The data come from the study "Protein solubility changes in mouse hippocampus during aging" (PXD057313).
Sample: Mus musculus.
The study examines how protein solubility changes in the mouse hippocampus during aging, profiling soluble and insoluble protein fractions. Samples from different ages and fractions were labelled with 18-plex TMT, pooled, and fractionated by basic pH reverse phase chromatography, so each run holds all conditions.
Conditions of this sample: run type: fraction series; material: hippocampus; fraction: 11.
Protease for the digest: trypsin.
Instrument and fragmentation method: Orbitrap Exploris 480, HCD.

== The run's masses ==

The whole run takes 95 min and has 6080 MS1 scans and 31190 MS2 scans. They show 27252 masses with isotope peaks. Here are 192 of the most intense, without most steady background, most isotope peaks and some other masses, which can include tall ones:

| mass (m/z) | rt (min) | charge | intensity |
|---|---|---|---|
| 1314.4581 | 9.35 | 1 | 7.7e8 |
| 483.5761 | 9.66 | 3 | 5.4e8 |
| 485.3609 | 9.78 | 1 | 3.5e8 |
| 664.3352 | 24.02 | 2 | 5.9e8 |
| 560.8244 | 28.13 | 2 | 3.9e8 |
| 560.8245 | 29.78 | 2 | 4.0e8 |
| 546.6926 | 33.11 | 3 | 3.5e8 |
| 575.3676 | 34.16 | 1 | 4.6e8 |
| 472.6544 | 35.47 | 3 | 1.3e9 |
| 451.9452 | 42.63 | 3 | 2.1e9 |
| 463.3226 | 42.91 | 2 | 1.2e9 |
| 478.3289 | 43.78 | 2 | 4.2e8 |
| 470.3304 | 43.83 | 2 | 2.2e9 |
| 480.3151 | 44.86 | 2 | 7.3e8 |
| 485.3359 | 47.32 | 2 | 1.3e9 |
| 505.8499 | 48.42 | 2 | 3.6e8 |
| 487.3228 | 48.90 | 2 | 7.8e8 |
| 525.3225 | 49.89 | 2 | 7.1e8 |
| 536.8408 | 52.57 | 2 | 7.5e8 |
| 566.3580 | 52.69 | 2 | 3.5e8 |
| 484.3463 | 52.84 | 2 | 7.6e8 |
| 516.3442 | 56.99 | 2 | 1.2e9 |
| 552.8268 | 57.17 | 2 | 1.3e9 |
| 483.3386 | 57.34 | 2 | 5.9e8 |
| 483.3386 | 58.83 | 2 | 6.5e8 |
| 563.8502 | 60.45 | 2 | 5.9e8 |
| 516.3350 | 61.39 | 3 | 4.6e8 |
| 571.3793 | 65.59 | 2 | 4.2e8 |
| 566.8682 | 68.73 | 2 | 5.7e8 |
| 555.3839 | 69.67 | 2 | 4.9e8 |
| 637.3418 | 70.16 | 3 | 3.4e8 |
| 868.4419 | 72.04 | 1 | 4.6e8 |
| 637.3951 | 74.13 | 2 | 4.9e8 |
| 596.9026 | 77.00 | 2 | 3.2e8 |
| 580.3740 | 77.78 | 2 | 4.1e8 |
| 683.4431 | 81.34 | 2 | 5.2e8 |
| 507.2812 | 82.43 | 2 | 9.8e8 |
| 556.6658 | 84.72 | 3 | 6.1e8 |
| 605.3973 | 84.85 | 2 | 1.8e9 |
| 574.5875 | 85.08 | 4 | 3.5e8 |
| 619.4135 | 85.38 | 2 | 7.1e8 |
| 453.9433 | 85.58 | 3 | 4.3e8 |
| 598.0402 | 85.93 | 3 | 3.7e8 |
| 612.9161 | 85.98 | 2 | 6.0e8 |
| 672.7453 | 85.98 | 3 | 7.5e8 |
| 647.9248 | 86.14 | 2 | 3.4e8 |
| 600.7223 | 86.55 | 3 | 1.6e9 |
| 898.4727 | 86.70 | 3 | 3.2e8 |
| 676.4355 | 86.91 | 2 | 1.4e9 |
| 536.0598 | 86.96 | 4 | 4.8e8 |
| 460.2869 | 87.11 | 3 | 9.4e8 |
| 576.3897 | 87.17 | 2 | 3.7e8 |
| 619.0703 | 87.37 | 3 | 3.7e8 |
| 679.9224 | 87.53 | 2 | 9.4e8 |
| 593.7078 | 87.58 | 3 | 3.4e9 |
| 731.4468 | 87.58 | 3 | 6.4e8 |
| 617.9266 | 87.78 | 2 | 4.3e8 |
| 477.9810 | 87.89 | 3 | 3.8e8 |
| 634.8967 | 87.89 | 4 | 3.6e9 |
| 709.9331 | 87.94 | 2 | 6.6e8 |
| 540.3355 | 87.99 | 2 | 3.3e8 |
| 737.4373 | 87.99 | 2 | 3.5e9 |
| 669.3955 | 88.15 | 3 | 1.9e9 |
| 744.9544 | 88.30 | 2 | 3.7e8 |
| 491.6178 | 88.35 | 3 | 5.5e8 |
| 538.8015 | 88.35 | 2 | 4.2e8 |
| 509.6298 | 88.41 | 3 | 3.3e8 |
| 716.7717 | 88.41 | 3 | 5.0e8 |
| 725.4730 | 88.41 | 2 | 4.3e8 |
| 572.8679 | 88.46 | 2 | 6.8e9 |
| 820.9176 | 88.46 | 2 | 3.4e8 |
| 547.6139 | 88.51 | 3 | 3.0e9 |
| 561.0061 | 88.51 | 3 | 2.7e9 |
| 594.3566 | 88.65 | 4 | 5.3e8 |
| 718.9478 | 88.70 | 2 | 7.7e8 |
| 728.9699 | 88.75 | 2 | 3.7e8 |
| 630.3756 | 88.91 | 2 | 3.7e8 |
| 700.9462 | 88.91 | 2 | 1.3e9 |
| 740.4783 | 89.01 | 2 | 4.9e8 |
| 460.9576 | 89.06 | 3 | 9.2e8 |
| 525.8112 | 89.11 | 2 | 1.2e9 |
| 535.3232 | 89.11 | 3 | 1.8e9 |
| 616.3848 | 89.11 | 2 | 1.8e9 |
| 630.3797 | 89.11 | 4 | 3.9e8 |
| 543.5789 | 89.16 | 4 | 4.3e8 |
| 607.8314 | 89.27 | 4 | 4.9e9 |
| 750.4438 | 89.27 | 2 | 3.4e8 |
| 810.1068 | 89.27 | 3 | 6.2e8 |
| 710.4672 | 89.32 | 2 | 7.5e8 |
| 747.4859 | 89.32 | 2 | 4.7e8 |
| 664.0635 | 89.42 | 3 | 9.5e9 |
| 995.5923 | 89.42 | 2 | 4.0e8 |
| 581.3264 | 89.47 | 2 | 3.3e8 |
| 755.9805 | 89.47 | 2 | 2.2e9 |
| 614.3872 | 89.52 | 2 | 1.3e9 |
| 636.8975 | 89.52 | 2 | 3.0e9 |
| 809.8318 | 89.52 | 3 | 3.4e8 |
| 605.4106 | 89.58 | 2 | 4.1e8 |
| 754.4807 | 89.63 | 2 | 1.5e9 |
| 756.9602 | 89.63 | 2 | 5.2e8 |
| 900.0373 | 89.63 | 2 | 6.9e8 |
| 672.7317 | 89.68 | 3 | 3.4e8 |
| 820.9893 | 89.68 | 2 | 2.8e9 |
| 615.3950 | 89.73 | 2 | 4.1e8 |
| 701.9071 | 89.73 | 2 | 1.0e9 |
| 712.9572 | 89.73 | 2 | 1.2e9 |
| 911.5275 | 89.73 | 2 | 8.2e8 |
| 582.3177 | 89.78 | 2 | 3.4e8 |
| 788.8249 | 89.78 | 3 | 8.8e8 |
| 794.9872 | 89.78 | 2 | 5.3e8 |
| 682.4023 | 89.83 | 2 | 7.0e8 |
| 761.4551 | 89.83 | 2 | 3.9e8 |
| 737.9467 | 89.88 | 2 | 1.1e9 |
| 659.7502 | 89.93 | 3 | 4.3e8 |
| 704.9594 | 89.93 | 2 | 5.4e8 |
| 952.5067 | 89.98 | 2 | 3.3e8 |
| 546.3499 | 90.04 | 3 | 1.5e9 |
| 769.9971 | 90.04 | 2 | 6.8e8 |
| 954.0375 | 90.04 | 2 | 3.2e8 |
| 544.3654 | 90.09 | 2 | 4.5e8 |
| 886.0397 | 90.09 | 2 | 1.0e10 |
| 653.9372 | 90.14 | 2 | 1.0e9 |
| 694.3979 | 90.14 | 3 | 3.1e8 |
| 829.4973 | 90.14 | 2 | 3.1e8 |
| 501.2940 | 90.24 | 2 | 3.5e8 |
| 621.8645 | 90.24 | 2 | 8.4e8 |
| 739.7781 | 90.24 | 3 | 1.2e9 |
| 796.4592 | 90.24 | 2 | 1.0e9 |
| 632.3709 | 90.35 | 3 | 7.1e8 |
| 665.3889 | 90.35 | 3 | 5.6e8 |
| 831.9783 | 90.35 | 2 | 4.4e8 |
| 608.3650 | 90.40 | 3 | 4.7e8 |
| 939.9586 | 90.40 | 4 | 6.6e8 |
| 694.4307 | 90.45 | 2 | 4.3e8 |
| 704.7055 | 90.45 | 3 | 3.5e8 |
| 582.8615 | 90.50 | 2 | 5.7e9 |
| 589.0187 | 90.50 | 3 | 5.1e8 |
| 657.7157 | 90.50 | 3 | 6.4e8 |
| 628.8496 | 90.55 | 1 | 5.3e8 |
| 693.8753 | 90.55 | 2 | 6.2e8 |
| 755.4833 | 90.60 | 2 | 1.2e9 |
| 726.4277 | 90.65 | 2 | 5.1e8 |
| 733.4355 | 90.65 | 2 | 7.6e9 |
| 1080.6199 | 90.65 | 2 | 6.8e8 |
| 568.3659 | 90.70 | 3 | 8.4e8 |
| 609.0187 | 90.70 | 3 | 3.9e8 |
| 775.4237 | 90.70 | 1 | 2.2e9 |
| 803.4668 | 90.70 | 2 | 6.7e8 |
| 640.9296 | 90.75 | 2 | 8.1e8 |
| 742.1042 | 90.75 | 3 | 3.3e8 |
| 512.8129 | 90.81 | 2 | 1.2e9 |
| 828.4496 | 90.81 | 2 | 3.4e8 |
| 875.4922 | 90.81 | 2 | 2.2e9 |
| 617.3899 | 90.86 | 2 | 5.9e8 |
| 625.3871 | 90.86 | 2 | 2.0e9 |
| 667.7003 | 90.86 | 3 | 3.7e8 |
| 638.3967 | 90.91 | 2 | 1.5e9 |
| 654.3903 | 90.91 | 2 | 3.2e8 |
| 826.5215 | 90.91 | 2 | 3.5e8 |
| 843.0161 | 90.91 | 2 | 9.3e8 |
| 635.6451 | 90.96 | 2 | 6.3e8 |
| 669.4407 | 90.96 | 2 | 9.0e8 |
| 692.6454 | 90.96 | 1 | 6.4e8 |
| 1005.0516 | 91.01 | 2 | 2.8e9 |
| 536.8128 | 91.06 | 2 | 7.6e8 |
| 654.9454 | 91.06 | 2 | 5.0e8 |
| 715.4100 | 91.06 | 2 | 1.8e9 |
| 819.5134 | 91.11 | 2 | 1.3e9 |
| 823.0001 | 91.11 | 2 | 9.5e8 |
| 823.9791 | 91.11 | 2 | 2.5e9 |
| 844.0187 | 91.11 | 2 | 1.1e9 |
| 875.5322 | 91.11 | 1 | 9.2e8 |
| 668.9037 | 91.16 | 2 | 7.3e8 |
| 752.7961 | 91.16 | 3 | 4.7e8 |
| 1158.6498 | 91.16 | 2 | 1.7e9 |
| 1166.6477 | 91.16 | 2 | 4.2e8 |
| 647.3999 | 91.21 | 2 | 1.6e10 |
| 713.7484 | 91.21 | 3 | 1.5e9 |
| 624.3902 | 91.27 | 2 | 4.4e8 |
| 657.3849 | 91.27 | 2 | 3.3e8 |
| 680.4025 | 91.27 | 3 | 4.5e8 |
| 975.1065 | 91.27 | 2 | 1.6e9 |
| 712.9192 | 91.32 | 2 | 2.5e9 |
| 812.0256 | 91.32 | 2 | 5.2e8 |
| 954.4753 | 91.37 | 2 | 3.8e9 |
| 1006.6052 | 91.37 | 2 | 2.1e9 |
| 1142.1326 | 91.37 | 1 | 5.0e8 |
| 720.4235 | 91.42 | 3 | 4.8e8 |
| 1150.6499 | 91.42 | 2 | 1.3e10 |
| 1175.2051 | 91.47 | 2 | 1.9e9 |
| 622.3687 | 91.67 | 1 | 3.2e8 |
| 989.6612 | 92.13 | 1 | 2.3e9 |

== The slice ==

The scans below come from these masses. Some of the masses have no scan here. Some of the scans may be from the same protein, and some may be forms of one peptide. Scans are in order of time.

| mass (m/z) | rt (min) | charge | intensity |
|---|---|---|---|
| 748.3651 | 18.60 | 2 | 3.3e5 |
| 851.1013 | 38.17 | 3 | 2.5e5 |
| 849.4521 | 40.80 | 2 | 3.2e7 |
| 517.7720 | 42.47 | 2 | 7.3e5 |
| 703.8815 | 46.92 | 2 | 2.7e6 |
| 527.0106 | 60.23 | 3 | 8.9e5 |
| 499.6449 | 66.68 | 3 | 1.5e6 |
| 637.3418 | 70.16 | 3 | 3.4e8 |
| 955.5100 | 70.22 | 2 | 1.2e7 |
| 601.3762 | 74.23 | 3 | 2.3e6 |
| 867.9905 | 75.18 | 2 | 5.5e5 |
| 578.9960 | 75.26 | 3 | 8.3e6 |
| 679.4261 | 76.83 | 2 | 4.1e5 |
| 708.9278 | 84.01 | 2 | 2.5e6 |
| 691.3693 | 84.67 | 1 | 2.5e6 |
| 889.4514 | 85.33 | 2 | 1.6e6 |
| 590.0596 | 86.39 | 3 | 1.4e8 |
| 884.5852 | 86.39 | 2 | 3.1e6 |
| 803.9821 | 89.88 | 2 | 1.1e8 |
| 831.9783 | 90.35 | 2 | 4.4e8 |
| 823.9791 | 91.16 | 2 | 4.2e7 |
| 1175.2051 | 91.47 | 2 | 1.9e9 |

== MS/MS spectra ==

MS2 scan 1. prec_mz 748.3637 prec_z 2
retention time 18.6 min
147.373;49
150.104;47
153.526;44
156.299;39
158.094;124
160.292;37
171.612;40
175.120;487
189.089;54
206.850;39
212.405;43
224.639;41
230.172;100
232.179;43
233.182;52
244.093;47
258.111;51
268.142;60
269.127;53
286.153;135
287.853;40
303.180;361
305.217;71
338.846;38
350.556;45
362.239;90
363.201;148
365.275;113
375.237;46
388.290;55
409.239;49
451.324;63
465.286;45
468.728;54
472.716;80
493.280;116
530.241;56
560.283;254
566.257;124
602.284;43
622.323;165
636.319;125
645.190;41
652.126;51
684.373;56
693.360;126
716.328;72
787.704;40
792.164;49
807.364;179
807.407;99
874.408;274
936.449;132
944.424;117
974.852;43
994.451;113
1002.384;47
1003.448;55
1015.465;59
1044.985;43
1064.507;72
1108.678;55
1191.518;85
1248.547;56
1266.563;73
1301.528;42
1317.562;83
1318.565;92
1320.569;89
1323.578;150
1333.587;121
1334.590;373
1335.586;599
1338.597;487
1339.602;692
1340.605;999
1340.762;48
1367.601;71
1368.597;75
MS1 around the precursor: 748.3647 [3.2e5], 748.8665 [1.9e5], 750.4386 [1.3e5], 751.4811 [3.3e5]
Marked peaks:
175.12 → y1
303.18 → y2
874.41 → y7
560.28 → y4
622.32 → b3
286.15 → y2-NH3
936.45 → b6
693.36 → b4
158.09 → y1-NH3
493.28 → b2
807.41 → b5
362.24 → b1
1064.51 → b7
305.22 → cleaved tag
1003.45 → y8
465.29 → a2
Likeliest peptide: (tmtpro)-GMEANEQEQR (99%)
Protein: Neuferricin (Cyb5d2, Q5SSH8)

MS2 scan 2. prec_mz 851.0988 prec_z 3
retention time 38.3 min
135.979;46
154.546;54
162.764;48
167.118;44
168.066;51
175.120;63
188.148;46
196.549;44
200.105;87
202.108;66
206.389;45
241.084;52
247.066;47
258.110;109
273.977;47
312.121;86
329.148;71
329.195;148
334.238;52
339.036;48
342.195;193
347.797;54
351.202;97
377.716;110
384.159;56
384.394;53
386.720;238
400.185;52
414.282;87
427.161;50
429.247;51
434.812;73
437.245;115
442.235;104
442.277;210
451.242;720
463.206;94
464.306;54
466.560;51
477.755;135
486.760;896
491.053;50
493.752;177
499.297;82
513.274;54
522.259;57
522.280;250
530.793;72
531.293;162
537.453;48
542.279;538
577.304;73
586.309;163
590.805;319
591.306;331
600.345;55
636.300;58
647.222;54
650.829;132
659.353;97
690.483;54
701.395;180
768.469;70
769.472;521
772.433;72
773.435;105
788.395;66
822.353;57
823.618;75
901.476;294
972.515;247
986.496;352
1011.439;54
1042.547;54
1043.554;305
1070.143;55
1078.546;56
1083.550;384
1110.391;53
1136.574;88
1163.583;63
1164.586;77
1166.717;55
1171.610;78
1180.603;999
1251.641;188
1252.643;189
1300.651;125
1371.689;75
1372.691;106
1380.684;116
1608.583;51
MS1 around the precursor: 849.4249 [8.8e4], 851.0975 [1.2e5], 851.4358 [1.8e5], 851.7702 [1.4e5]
Marked peaks:
1180.60 → y11
486.76 → b7²⁺
451.24 → b6²⁺
542.28 → y10²⁺
1083.55 → y10
986.50 → y9
591.31 → y11²⁺ M+1
590.81 → y11²⁺
1043.55 → b8
901.48 → b6
522.28 → b8²⁺
972.52 → b7
386.72 → b5²⁺
442.28 → b1
342.20 → b4-H2O²⁺
1252.64 → y12 M+1
1251.64 → y12
701.40 → b4
493.75 → y9²⁺
586.31 → b9²⁺
531.29 → y5
329.20 → y3
477.76 → b7-H2O²⁺
650.83 → b10²⁺
1300.65 → b10
1380.68 → y13
377.72 → b5-H2O²⁺
258.11 → int(QE)
1372.69 → b11 M+1
442.24 → b6-H2O²⁺
659.35 → y6
351.20 → b4²⁺
200.11 → int(AQ)
414.28 → a1
499.30 → b2
1171.61 → b9
1164.59 → y11-NH3 M+1
1371.69 → b11
577.30 → b9-H2O²⁺
772.43 → b5
329.15 → int(AQE)
788.40 → y7
175.12 → y1
1163.58 → y11-NH3
522.26 → int(PPPTE)
600.35 → b3
400.19 → int(EAAQ)
Likeliest peptide: (tmtpro)-HGTTAEAAQEAPPPTEQTTPGR (99%)
Protein: AP-4 complex accessory subunit RUSC1 (Rusc1, Q8BG26)

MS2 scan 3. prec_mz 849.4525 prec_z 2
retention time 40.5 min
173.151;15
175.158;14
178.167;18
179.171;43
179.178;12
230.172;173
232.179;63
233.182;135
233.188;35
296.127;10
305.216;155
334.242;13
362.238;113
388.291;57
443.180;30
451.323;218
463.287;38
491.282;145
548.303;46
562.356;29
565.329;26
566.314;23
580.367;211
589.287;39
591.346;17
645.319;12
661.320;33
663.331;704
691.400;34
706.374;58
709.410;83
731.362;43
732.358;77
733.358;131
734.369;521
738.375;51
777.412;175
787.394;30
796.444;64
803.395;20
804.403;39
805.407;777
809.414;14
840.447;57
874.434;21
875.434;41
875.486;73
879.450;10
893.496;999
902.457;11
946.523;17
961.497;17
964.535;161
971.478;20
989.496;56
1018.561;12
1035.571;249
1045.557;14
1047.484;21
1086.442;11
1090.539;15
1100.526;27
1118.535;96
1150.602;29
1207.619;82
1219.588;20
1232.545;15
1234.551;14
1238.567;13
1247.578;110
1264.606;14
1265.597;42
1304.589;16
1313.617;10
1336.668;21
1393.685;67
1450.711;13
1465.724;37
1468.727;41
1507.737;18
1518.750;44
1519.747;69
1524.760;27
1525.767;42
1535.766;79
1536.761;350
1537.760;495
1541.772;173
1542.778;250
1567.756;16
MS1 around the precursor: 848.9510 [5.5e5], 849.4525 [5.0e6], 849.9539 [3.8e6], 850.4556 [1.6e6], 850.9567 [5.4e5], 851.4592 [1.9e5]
Marked peaks:
893.50 → y5
805.41 → b6
663.33 → b4
734.37 → b5
1035.57 → y7
451.32 → y1
580.37 → y2
777.41 → a6
964.54 → y6
305.22 → cleaved tag
491.28 → b2
362.24 → b1
1247.58 → b10
1118.54 → b9
709.41 → y3
1207.62 → y9
875.49 → y5-H2O
796.44 → y4
706.37 → a5
840.45 → precursor-H2O²⁺
989.50 → b8
548.30 → b3
463.29 → a2
691.40 → y3-H2O
443.18 → int(PSEE)
787.39 → b6-H2O
562.36 → y2-H2O
1150.60 → y8
1100.53 → b9-H2O
1336.67 → y10
1219.59 → a10
971.48 → b8-H2O
946.52 → y6-H2O
961.50 → a8
1090.54 → a9
334.24 → a1
645.32 → b4-H2O
902.46 → b7
Likeliest peptide: (tmtpro)-GEGDAAPSEEK(tmtpro) (99%)
Protein: Neuromodulin (Gap43, P06837)

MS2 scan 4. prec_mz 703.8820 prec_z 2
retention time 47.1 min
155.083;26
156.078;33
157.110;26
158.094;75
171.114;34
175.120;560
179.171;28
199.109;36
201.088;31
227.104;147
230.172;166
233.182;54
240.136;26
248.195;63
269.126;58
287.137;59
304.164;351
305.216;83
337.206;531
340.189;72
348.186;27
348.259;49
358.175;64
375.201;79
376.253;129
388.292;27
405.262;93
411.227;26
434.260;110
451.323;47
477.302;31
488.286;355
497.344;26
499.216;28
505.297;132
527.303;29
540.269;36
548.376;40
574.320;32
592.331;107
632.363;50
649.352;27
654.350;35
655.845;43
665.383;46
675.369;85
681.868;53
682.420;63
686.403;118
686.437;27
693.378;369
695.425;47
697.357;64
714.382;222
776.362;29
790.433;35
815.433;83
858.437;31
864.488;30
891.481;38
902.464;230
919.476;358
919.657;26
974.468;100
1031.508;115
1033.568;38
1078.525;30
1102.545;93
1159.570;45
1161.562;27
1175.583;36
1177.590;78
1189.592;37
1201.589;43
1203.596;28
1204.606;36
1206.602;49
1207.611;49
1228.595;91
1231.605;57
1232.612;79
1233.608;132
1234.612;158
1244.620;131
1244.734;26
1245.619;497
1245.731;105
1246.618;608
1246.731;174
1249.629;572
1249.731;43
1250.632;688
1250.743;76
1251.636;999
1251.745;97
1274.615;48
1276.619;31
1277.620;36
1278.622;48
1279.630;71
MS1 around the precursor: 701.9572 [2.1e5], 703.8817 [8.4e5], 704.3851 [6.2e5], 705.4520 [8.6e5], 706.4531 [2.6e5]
Marked peaks:
175.12 → y1
693.38 → b4
919.48 → b6
488.29 → y4
304.16 → y2
902.46 → y8
714.38 → y6
505.30 → b2
376.25 → b1
1031.51 → y9
592.33 → b3
675.37 → b4-H2O
815.43 → y7
305.22 → cleaved tag
375.20 → y3
158.09 → y1-NH3
340.19 → int(PEI)
697.36 → y6-NH3
358.18 → y3-NH3
287.14 → y2-NH3
348.26 → a1
665.38 → a4
891.48 → a6
540.27 → int(PEIAE)
790.43 → b5
574.32 → b3-H2O
477.30 → a2
157.11 → y1-H2O
411.23 → int(PEIA)
Likeliest peptide: (tmtpro)-AESTPEIAER (99%)
Protein: COP9 signalosome complex subunit 1 (Gps1, A0A140LJB7)

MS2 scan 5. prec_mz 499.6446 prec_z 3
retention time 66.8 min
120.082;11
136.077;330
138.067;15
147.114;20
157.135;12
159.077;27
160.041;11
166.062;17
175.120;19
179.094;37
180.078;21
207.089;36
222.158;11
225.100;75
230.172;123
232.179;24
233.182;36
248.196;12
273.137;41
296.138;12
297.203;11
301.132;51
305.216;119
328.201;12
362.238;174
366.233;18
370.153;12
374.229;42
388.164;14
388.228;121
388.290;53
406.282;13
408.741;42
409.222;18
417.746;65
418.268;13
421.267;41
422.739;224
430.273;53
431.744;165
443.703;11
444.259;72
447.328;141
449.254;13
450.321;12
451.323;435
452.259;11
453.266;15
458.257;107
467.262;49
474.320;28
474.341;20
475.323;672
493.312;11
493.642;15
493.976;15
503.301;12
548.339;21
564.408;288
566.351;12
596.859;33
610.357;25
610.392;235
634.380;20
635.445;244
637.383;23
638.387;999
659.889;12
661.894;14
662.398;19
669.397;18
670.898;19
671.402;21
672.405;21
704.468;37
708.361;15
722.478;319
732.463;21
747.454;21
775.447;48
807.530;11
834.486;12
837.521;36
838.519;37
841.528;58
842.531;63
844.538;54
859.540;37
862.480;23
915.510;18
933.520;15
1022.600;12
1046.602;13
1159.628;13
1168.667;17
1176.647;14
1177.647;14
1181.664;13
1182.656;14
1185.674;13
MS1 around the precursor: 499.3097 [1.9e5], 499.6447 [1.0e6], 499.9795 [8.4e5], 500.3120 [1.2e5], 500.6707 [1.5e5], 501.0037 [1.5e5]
Marked peaks:
638.39 → b3
475.32 → b2
451.32 → y1
136.08 → Y immonium
722.48 → y4
564.41 → y2
635.45 → y3
610.39 → a3
422.74 → b5-H2O²⁺
362.24 → b1
431.74 → b5²⁺
447.33 → a2
388.23 → b4²⁺
305.22 → cleaved tag
458.26 → b6-H2O²⁺
225.10 → int(HS)
841.53 → y5-H2O
430.27 → y5²⁺
301.13 → int(YH)
467.26 → b6²⁺
775.45 → b4
421.27 → y5-H2O²⁺
273.14 → int(YH-CO)
704.47 → y4-H2O
859.54 → y5
207.09 → int(HS-H2O)
159.08 → int(SA)
862.48 → b5
747.45 → a4
915.51 → b6-H2O
409.22 → int(HSAL)
933.52 → b6
493.98 → precursor-H2O³⁺ M+1
493.64 → precursor-H2O³⁺
388.16 → int(YHS)
1046.60 → b7
1022.60 → y6
834.49 → a5
370.15 → int(YHS-H2O)
296.14 → int(HSA)
Likeliest peptide: (tmtpro)-GIYHSALK(tmtpro) (99%)
Protein: Focadhesin (Focad, A2AKG8)

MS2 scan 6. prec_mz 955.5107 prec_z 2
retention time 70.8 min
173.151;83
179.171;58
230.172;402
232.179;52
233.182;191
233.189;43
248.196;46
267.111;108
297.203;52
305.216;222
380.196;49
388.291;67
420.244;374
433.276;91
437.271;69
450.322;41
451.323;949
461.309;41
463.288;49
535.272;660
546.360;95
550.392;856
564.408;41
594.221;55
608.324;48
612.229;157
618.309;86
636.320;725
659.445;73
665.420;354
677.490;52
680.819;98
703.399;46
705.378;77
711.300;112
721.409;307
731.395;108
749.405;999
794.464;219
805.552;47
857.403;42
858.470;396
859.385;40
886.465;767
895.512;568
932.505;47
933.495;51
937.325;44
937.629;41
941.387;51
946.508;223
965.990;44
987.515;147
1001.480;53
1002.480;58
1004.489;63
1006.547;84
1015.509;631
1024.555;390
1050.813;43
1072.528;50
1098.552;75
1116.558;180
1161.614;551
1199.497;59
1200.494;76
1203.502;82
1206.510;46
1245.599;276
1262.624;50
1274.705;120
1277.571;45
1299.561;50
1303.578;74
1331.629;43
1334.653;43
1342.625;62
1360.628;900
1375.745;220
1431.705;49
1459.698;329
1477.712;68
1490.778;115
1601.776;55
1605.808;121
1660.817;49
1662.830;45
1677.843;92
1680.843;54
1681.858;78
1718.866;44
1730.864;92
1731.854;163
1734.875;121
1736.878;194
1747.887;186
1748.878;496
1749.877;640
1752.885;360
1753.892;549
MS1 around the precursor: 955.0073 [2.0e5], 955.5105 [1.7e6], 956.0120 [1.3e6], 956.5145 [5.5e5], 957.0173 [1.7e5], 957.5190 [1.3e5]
Marked peaks:
749.41 → b4
451.32 → y1
1360.63 → b9
550.39 → y2
886.47 → b5
636.32 → b3
535.27 → b2
1015.51 → b6
895.51 → y5
1161.61 → y7
858.47 → a5
1024.56 → y6
420.24 → b1
665.42 → y3
1459.70 → b10
721.41 → a4
1245.60 → b8
946.51 → precursor-H2O²⁺
305.22 → cleaved tag
1375.75 → y9
794.46 → y4
1116.56 → b7
987.52 → a6
1274.71 → y8
1490.78 → y10
731.40 → b4-H2O
267.11 → int(HE)
680.82 → b9²⁺
618.31 → b3-H2O
1006.55 → y6-H2O
1098.55 → b7-H2O
1342.63 → b9-H2O
1431.71 → a10
380.20 → int(LHE)
608.32 → a3
Likeliest peptide: (tmtpro)-DDTLHETEDVK(tmtpro) (99%)
Protein: Cytochrome b-c1 complex subunit 7 (Uqcrb, Q9D855)

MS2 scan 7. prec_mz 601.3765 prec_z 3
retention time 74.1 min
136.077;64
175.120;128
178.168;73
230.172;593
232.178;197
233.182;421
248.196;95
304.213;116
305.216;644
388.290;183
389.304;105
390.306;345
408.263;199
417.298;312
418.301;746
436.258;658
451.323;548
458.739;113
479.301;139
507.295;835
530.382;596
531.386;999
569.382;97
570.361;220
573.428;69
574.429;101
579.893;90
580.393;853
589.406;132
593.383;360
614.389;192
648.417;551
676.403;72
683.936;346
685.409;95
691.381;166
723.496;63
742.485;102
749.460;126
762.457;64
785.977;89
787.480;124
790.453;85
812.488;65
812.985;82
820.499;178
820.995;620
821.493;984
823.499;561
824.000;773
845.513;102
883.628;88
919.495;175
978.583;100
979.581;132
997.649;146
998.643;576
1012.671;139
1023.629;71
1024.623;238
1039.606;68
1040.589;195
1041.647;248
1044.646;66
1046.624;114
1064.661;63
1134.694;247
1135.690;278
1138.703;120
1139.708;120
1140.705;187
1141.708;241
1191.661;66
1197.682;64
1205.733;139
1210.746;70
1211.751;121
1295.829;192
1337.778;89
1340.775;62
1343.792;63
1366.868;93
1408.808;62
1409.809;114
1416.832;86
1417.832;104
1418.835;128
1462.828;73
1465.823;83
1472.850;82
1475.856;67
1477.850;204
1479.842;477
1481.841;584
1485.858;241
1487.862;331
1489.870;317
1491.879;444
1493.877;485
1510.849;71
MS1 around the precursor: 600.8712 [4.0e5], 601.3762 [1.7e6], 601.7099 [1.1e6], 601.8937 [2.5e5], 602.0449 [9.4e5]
Marked peaks:
507.30 → b2
436.26 → b1
305.22 → cleaved tag
648.42 → y6²⁺
451.32 → y1
683.94 → y7²⁺
408.26 → a1
1295.83 → y6
919.50 → b6
691.38 → b4
1012.67 → y3
479.30 → a2
1366.87 → y7
883.63 → y2
790.45 → b5
676.40 → b7²⁺
762.46 → a5
Likeliest peptide: (tmtpro)-MAPSVEK(tmtpro)K(tmtpro) (99%)
Protein: Cytoplasmic dynein 1 heavy chain 1 (Dync1h1, Q9JHU4)

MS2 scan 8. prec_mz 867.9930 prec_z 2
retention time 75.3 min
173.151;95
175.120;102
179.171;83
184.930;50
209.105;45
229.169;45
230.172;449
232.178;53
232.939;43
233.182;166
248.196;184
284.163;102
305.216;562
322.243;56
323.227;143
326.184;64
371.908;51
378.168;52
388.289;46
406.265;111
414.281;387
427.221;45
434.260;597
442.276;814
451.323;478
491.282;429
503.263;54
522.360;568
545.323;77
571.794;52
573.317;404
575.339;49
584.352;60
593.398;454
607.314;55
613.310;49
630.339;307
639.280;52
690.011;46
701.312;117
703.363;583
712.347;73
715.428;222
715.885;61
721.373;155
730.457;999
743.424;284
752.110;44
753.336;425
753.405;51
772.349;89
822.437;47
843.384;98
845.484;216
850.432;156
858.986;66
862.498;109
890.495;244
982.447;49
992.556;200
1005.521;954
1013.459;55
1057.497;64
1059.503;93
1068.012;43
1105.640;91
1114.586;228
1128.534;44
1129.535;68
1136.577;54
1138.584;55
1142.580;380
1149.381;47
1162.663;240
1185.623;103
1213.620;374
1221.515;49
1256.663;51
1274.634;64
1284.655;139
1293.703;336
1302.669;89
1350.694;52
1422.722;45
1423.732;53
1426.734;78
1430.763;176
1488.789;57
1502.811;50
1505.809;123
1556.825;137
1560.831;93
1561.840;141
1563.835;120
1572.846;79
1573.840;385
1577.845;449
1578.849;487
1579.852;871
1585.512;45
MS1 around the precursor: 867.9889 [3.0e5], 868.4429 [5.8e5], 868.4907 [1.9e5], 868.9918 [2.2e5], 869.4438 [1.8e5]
Marked peaks:
730.46 → y4
1005.52 → b6
442.28 → b1
522.36 → y2
305.22 → cleaved tag
451.32 → y1
593.40 → y3
573.32 → b2
414.28 → a1
1142.58 → b7
1213.62 → b8
1293.70 → y9
630.34 → b3
743.42 → b4
890.50 → b5
1162.66 → y8
1114.59 → a7
715.43 → a4
845.48 → y5
992.56 → y6
1284.66 → b9
862.50 → a5
1185.62 → a8
1105.64 → y7
545.32 → a2
858.99 → precursor-H2O²⁺
607.31 → b8²⁺
503.26 → b6²⁺
571.79 → b7²⁺
1256.66 → a9
209.11 → int(HA)
Likeliest peptide: (tmtpro)-HMGLFDHAAK(tmtpro) (99%)
Protein: Isocitrate dehydrogenase [NAD] subunit alpha, mitochondrial (Idh3a, Q9D6R2)

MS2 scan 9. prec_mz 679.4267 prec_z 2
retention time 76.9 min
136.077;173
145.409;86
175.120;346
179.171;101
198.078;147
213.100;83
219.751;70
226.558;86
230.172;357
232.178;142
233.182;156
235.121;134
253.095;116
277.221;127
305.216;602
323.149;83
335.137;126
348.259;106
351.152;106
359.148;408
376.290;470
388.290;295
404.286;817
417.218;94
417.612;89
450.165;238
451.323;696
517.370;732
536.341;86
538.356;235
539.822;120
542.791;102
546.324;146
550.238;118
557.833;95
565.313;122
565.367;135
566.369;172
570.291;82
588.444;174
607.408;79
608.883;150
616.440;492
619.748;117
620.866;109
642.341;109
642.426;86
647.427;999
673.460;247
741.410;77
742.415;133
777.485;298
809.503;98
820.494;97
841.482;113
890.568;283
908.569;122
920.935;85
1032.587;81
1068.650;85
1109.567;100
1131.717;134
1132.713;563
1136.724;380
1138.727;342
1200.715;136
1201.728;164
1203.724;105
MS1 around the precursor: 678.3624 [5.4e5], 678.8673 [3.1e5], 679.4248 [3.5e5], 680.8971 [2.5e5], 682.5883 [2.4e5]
Marked peaks:
647.43 → precursor-CH4SO²⁺
404.29 → b1
517.37 → b2
451.32 → y1
305.22 → cleaved tag
616.44 → b3
376.29 → a1
777.49 → y5-CH4SO
890.57 → y6-CH4SO
673.46 → b4
538.36 → y2
588.44 → a3
742.42 → y4
841.48 → y5
820.49 → b5
417.22 → int(IVGM(ox))
Likeliest peptide: (tmtpro)-VIVGM(ox)SK(tmtpro) (99%)
Protein: Protein phosphatase 1 regulatory subunit 3F (Ppp1r3f, Q9JIG4)

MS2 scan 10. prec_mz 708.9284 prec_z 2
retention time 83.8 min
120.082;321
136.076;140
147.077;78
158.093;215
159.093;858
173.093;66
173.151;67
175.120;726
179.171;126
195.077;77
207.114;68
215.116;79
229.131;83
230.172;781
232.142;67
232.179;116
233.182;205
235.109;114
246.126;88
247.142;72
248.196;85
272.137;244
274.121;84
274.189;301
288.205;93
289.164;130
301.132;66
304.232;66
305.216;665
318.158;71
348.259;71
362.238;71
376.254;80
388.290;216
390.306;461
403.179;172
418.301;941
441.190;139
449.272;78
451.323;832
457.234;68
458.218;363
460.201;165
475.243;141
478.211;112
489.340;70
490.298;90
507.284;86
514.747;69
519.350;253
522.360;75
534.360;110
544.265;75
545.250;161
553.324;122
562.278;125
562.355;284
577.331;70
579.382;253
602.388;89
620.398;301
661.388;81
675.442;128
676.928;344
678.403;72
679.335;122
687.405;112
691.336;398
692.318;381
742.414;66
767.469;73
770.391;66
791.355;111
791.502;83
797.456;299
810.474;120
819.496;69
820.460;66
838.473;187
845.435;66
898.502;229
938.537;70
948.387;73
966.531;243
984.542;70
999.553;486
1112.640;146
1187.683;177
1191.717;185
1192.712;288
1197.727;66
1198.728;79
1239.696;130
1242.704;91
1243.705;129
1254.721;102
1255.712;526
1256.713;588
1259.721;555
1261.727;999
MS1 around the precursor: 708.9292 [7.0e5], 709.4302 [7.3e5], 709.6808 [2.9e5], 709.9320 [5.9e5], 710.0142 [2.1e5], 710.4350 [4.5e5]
Marked peaks:
418.30 → b1
451.32 → y1
305.22 → cleaved tag
999.55 → y6
390.31 → a1
620.40 → b3
797.46 → y4
562.36 → y2-NH3
519.35 → b2
579.38 → y2
966.53 → b6
898.50 → y5
838.47 → b5
810.47 → a5
602.39 → b3-H2O
938.54 → a6
820.46 → b5-H2O
Likeliest peptide: (tmtpro)-ITTSMQK(tmtpro) (85%)
Protein: Cullin-2 (Cul2, Q9D4H8)

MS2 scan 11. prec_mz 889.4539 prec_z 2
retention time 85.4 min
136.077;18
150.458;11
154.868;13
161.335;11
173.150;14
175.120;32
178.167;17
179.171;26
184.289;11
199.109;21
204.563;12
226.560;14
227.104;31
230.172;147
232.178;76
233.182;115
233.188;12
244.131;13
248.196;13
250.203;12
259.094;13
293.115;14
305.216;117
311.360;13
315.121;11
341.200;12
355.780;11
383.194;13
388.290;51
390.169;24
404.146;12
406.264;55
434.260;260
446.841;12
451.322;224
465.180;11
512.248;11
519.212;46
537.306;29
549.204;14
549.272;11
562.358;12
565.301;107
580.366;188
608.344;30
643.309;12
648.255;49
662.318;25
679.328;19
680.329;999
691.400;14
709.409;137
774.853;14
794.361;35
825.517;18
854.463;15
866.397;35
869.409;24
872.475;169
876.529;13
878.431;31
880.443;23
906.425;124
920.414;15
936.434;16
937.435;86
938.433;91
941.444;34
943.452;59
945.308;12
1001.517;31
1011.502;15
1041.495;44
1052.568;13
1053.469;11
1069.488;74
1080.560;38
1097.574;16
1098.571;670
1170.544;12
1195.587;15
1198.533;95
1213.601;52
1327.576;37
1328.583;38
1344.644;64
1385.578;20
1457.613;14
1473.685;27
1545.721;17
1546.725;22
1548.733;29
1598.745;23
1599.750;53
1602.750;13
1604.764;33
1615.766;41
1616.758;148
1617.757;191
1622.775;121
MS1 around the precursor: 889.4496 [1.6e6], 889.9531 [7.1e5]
Marked peaks:
680.33 → b3
1098.57 → y6
434.26 → b1
451.32 → y1
580.37 → y2
872.48 → y4
709.41 → y3
906.43 → b5
305.22 → cleaved tag
565.30 → b2
1198.53 → b7
1069.49 → b6
1344.64 → y8
406.26 → a1
1213.60 → y7
648.26 → int(PEYEE)
519.21 → int(PEYE)
1041.50 → a6
1080.56 → y6-H2O
1328.58 → b8 M+1
1327.58 → b8
878.43 → a5
1001.52 → y5
227.10 → int(PE)
537.31 → a2
662.32 → b3-H2O
390.17 → int(PEY)
880.44 → precursor-H2O²⁺
199.11 → int(PE-CO)
136.08 → Y immonium
1195.59 → y7-H2O
854.46 → y4-H2O
691.40 → y3-H2O
293.12 → int(EY)
259.09 → int(EE)
1170.54 → a7
562.36 → y2-H2O
Likeliest peptide: (tmtpro)-EMDPEYEEK(tmtpro) (99%)
Protein: SWI/SNF-related matrix-associated actin-dependent regulator of chromatin subfamily A member 1 (Smarca1, Q6PGB8)

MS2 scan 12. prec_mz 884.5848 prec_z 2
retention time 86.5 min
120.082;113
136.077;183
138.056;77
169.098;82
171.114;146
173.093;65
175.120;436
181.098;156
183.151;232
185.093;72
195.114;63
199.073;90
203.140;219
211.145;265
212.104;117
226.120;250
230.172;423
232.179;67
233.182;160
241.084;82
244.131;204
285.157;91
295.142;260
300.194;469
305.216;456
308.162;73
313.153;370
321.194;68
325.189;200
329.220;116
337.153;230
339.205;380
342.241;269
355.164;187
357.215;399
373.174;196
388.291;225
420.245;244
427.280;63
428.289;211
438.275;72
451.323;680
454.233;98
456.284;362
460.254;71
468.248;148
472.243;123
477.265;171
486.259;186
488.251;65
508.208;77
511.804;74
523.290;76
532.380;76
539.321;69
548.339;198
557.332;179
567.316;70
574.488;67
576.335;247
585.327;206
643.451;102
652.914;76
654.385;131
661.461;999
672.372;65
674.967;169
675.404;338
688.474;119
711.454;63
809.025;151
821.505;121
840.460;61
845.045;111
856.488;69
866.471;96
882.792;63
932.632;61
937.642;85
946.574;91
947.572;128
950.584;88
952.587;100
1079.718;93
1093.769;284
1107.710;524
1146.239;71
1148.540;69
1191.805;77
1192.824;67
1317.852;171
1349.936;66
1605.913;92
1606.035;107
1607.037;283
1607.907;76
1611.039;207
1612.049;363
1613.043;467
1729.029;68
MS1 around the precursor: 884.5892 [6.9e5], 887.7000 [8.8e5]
Marked peaks:
661.46 → y3
451.32 → y1
1107.71 → b5
305.22 → cleaved tag
675.40 → b4
1093.77 → y4
576.34 → b3
420.25 → b1
548.34 → a3
477.27 → b2
1317.85 → b7
674.97 → y7²⁺
688.47 → int(GVVK(tmtpro))
643.45 → y3-H2O
1079.72 → a5
Likeliest peptide: (tmtpro)-DGVVK(tmtpro)PLK(tmtpro) (95%)
Protein: Fatty acid synthase (Fasn, P19096)

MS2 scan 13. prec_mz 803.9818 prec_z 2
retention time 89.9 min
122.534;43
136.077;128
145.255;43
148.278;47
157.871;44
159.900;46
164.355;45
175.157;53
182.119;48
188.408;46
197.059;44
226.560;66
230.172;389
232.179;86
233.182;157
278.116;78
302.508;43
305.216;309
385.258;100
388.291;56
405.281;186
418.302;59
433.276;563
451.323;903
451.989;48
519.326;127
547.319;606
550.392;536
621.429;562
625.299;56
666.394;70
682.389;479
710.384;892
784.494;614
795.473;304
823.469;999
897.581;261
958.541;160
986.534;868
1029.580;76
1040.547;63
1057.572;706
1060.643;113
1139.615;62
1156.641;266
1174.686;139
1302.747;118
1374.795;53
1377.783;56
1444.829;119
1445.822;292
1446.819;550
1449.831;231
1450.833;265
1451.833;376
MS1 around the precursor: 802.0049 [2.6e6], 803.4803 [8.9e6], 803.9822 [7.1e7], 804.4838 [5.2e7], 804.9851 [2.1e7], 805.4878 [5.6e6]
Marked peaks:
823.47 → b4
451.32 → y1
710.38 → b3
986.53 → b5
1057.57 → b6
784.49 → y4
547.32 → b2
433.28 → b1
621.43 → y3
550.39 → y2
682.39 → a3
305.22 → cleaved tag
795.47 → precursor-NH3²⁺
1156.64 → b7
897.58 → y5
405.28 → a1
958.54 → a5
1174.69 → y7
136.08 → Y immonium
519.33 → a2
1060.64 → y6
278.12 → int(NY)
1029.58 → a6
1040.55 → b6-NH3
1139.62 → b7-NH3
Likeliest peptide: (tmtpro)-QNYLYAVK(tmtpro) (99%)
Protein: NADH dehydrogenase [ubiquinone] 1 subunit C2 (Ndufc2, Q9CQ54)

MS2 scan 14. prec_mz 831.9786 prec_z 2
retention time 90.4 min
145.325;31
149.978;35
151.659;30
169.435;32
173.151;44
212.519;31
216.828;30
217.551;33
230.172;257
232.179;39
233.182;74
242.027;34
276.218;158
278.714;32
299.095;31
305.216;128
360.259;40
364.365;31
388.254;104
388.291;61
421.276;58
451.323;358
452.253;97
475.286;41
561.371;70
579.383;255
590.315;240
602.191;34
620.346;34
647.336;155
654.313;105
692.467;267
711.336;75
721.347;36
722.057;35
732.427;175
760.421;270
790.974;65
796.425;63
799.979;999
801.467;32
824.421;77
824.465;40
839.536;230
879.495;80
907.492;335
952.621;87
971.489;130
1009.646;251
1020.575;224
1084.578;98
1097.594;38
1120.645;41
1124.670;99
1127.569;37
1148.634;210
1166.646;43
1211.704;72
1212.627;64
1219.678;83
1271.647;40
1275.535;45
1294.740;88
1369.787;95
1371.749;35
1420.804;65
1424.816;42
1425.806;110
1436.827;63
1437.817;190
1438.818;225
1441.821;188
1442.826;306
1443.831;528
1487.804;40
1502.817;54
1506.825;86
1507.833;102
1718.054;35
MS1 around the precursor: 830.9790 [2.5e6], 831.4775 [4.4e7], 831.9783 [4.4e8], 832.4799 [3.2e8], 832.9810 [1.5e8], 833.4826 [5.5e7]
Marked peaks:
799.98 → precursor-CH4SO²⁺
451.32 → y1
907.49 → b6-CH4SO
760.42 → b5-CH4SO
692.47 → y3
579.38 → y2
1009.65 → y6
590.32 → b3-CH4SO
839.54 → y4
1020.58 → b7-CH4SO
1148.63 → b8-CH4SO
647.34 → b4-CH4SO
971.49 → b6
305.22 → cleaved tag
654.31 → b3
1124.67 → y7
1084.58 → b7
452.25 → b1
952.62 → y5
824.42 → b5
711.34 → b4
1211.70 → y8
561.37 → y2-H2O
1212.63 → b8
796.43 → a5
475.29 → b2-CH4SO
Likeliest peptide: (tmtpro)-M(ox)SDGLFLQK(tmtpro) (99%)
Protein: Isocitrate dehydrogenase [NAD] subunit alpha, mitochondrial (Idh3a, Q9D6R2)

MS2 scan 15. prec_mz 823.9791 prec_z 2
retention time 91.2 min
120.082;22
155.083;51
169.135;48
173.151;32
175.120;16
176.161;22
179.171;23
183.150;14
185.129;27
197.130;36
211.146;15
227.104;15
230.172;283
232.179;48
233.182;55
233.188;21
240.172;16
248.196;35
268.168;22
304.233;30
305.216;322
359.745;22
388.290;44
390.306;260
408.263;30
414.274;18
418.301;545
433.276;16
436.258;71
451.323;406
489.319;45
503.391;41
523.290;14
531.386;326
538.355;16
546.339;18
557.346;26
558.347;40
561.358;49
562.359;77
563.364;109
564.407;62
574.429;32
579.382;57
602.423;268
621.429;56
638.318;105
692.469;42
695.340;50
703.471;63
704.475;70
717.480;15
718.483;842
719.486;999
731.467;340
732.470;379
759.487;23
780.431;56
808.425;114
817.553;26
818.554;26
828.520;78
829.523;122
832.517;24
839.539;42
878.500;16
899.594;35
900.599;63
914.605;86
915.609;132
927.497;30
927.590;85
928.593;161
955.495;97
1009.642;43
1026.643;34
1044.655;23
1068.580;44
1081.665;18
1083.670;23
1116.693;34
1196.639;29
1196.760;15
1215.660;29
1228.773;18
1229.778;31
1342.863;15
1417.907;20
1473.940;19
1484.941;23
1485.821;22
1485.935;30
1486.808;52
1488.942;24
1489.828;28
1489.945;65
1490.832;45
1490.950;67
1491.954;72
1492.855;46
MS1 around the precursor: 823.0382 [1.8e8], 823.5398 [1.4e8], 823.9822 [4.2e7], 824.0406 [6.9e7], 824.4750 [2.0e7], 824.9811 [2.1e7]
Against scan 14, this peptide measures about 16.00 Da lighter. The peaks in common include scan 14's y1, y2, y3, y4 and y6. Moved by the same mass: scan 14's b1 to 436.26, b3 to 638.32, b4 to 695.34, b5 to 808.43, b6 to 955.50.
Marked peaks:
451.32 → y1
305.22 → cleaved tag
808.43 → b5
638.32 → b3
955.50 → b6
562.36 → y2-NH3
436.26 → b1
579.38 → y2
780.43 → a5
695.34 → b4
1068.58 → b7
1009.64 → y6
839.54 → y4
692.47 → y3
927.50 → a6
408.26 → a1
1196.64 → b8
120.08 → F immonium
523.29 → b2
Likeliest peptide: (tmtpro)-MSDGLFLQK(tmtpro) (90%)
Protein: Isocitrate dehydrogenase [NAD] subunit alpha, mitochondrial (Idh3a, Q9D6R2)

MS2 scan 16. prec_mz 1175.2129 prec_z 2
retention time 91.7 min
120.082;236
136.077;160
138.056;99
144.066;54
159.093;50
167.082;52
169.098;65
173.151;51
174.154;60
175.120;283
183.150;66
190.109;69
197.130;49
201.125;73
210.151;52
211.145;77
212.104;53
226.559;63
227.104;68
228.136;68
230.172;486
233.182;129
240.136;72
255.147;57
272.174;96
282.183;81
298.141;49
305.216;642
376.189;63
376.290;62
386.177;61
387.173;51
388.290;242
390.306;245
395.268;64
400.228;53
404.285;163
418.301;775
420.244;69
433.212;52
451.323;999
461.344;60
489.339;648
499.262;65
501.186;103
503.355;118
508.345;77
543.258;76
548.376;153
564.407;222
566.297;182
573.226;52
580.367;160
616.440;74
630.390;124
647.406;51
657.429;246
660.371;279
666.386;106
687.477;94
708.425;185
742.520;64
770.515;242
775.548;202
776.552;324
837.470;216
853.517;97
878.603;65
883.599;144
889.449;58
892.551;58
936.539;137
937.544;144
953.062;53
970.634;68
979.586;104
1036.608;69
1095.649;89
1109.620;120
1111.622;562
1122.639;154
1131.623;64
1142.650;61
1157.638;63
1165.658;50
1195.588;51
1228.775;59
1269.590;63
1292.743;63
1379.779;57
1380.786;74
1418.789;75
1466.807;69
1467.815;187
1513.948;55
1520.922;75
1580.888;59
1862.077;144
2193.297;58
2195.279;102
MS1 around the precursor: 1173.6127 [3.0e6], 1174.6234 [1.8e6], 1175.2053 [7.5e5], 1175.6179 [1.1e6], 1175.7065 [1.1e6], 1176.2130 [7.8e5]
Marked peaks:
451.32 → y1
418.30 → b1
489.34 → b2
305.22 → cleaved tag
657.43 → b4
390.31 → a1
770.52 → b5
837.47 → y4
708.43 → y3
580.37 → y2
1122.64 → y7
937.54 → y5 M+1
883.60 → b6
936.54 → y5
282.18 → int(PAL)
1380.79 → y10 M+1
240.14 → int(APA)
1466.81 → y11
970.63 → b7
395.27 → int(PALI)
742.52 → a5
1292.74 → y9
461.34 → a2
1379.78 → y10
Likeliest peptide: (tmtpro)-IAPALISSGISVVEQEK(tmtpro) (90%)
Protein: Gamma-enolase (Eno2, P17183)

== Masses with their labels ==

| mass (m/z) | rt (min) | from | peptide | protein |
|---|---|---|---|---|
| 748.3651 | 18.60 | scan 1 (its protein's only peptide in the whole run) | (tmtpro)-GMEANEQEQR | Cyb5d2 (rests on one peptide) |
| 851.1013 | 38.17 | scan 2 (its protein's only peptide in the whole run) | (tmtpro)-HGTTAEAAQEAPPPTEQTTPGR | Rusc1 (rests on one peptide) |
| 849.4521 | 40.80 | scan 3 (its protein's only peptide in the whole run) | (tmtpro)-GEGDAAPSEEK(tmtpro) | Gap43 (rests on one peptide) |
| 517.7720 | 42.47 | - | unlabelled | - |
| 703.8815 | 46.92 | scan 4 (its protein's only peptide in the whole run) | (tmtpro)-AESTPEIAER | Gps1 (rests on one peptide) |
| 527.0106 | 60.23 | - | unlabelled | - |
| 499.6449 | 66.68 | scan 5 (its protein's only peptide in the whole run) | (tmtpro)-GIYHSALK(tmtpro) | Focad (rests on one peptide) |
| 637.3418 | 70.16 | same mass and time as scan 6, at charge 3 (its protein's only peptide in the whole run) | (tmtpro)-DDTLHETEDVK(tmtpro) | Uqcrb (rests on one peptide) |
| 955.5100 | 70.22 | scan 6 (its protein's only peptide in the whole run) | (tmtpro)-DDTLHETEDVK(tmtpro) | Uqcrb (rests on one peptide) |
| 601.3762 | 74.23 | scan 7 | (tmtpro)-MAPSVEK(tmtpro)K(tmtpro) | Dync1h1 |
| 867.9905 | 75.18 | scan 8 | (tmtpro)-HMGLFDHAAK(tmtpro) | Idh3a |
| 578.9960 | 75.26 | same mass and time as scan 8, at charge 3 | (tmtpro)-HMGLFDHAAK(tmtpro) | Idh3a |
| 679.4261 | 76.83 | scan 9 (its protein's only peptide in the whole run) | (tmtpro)-VIVGM(ox)SK(tmtpro) | Ppp1r3f (rests on one peptide) |
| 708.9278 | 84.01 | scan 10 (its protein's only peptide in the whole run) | (tmtpro)-ITTSMQK(tmtpro) | Cul2 (rests on one peptide) |
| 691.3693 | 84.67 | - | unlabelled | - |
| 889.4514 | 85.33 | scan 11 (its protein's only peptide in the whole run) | (tmtpro)-EMDPEYEEK(tmtpro) | Smarca1 (rests on one peptide) |
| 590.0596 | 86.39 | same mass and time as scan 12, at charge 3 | (tmtpro)-DGVVK(tmtpro)PLK(tmtpro) | Fasn |
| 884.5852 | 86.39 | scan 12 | (tmtpro)-DGVVK(tmtpro)PLK(tmtpro) | Fasn |
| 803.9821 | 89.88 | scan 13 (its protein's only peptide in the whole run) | (tmtpro)-QNYLYAVK(tmtpro) | Ndufc2 (rests on one peptide) |
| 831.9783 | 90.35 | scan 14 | (tmtpro)-M(ox)SDGLFLQK(tmtpro) | Idh3a |
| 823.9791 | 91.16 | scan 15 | (tmtpro)-MSDGLFLQK(tmtpro) | Idh3a |
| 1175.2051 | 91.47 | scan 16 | (tmtpro)-IAPALISSGISVVEQEK(tmtpro) | Eno2 |

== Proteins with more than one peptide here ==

- Scans 8, 14 and 15: 2 peptides of Isocitrate dehydrogenase [NAD] subunit alpha, mitochondrial (Idh3a, Q9D6R2). These scans cover residues 206-214 and 317-326 of its 366 residues.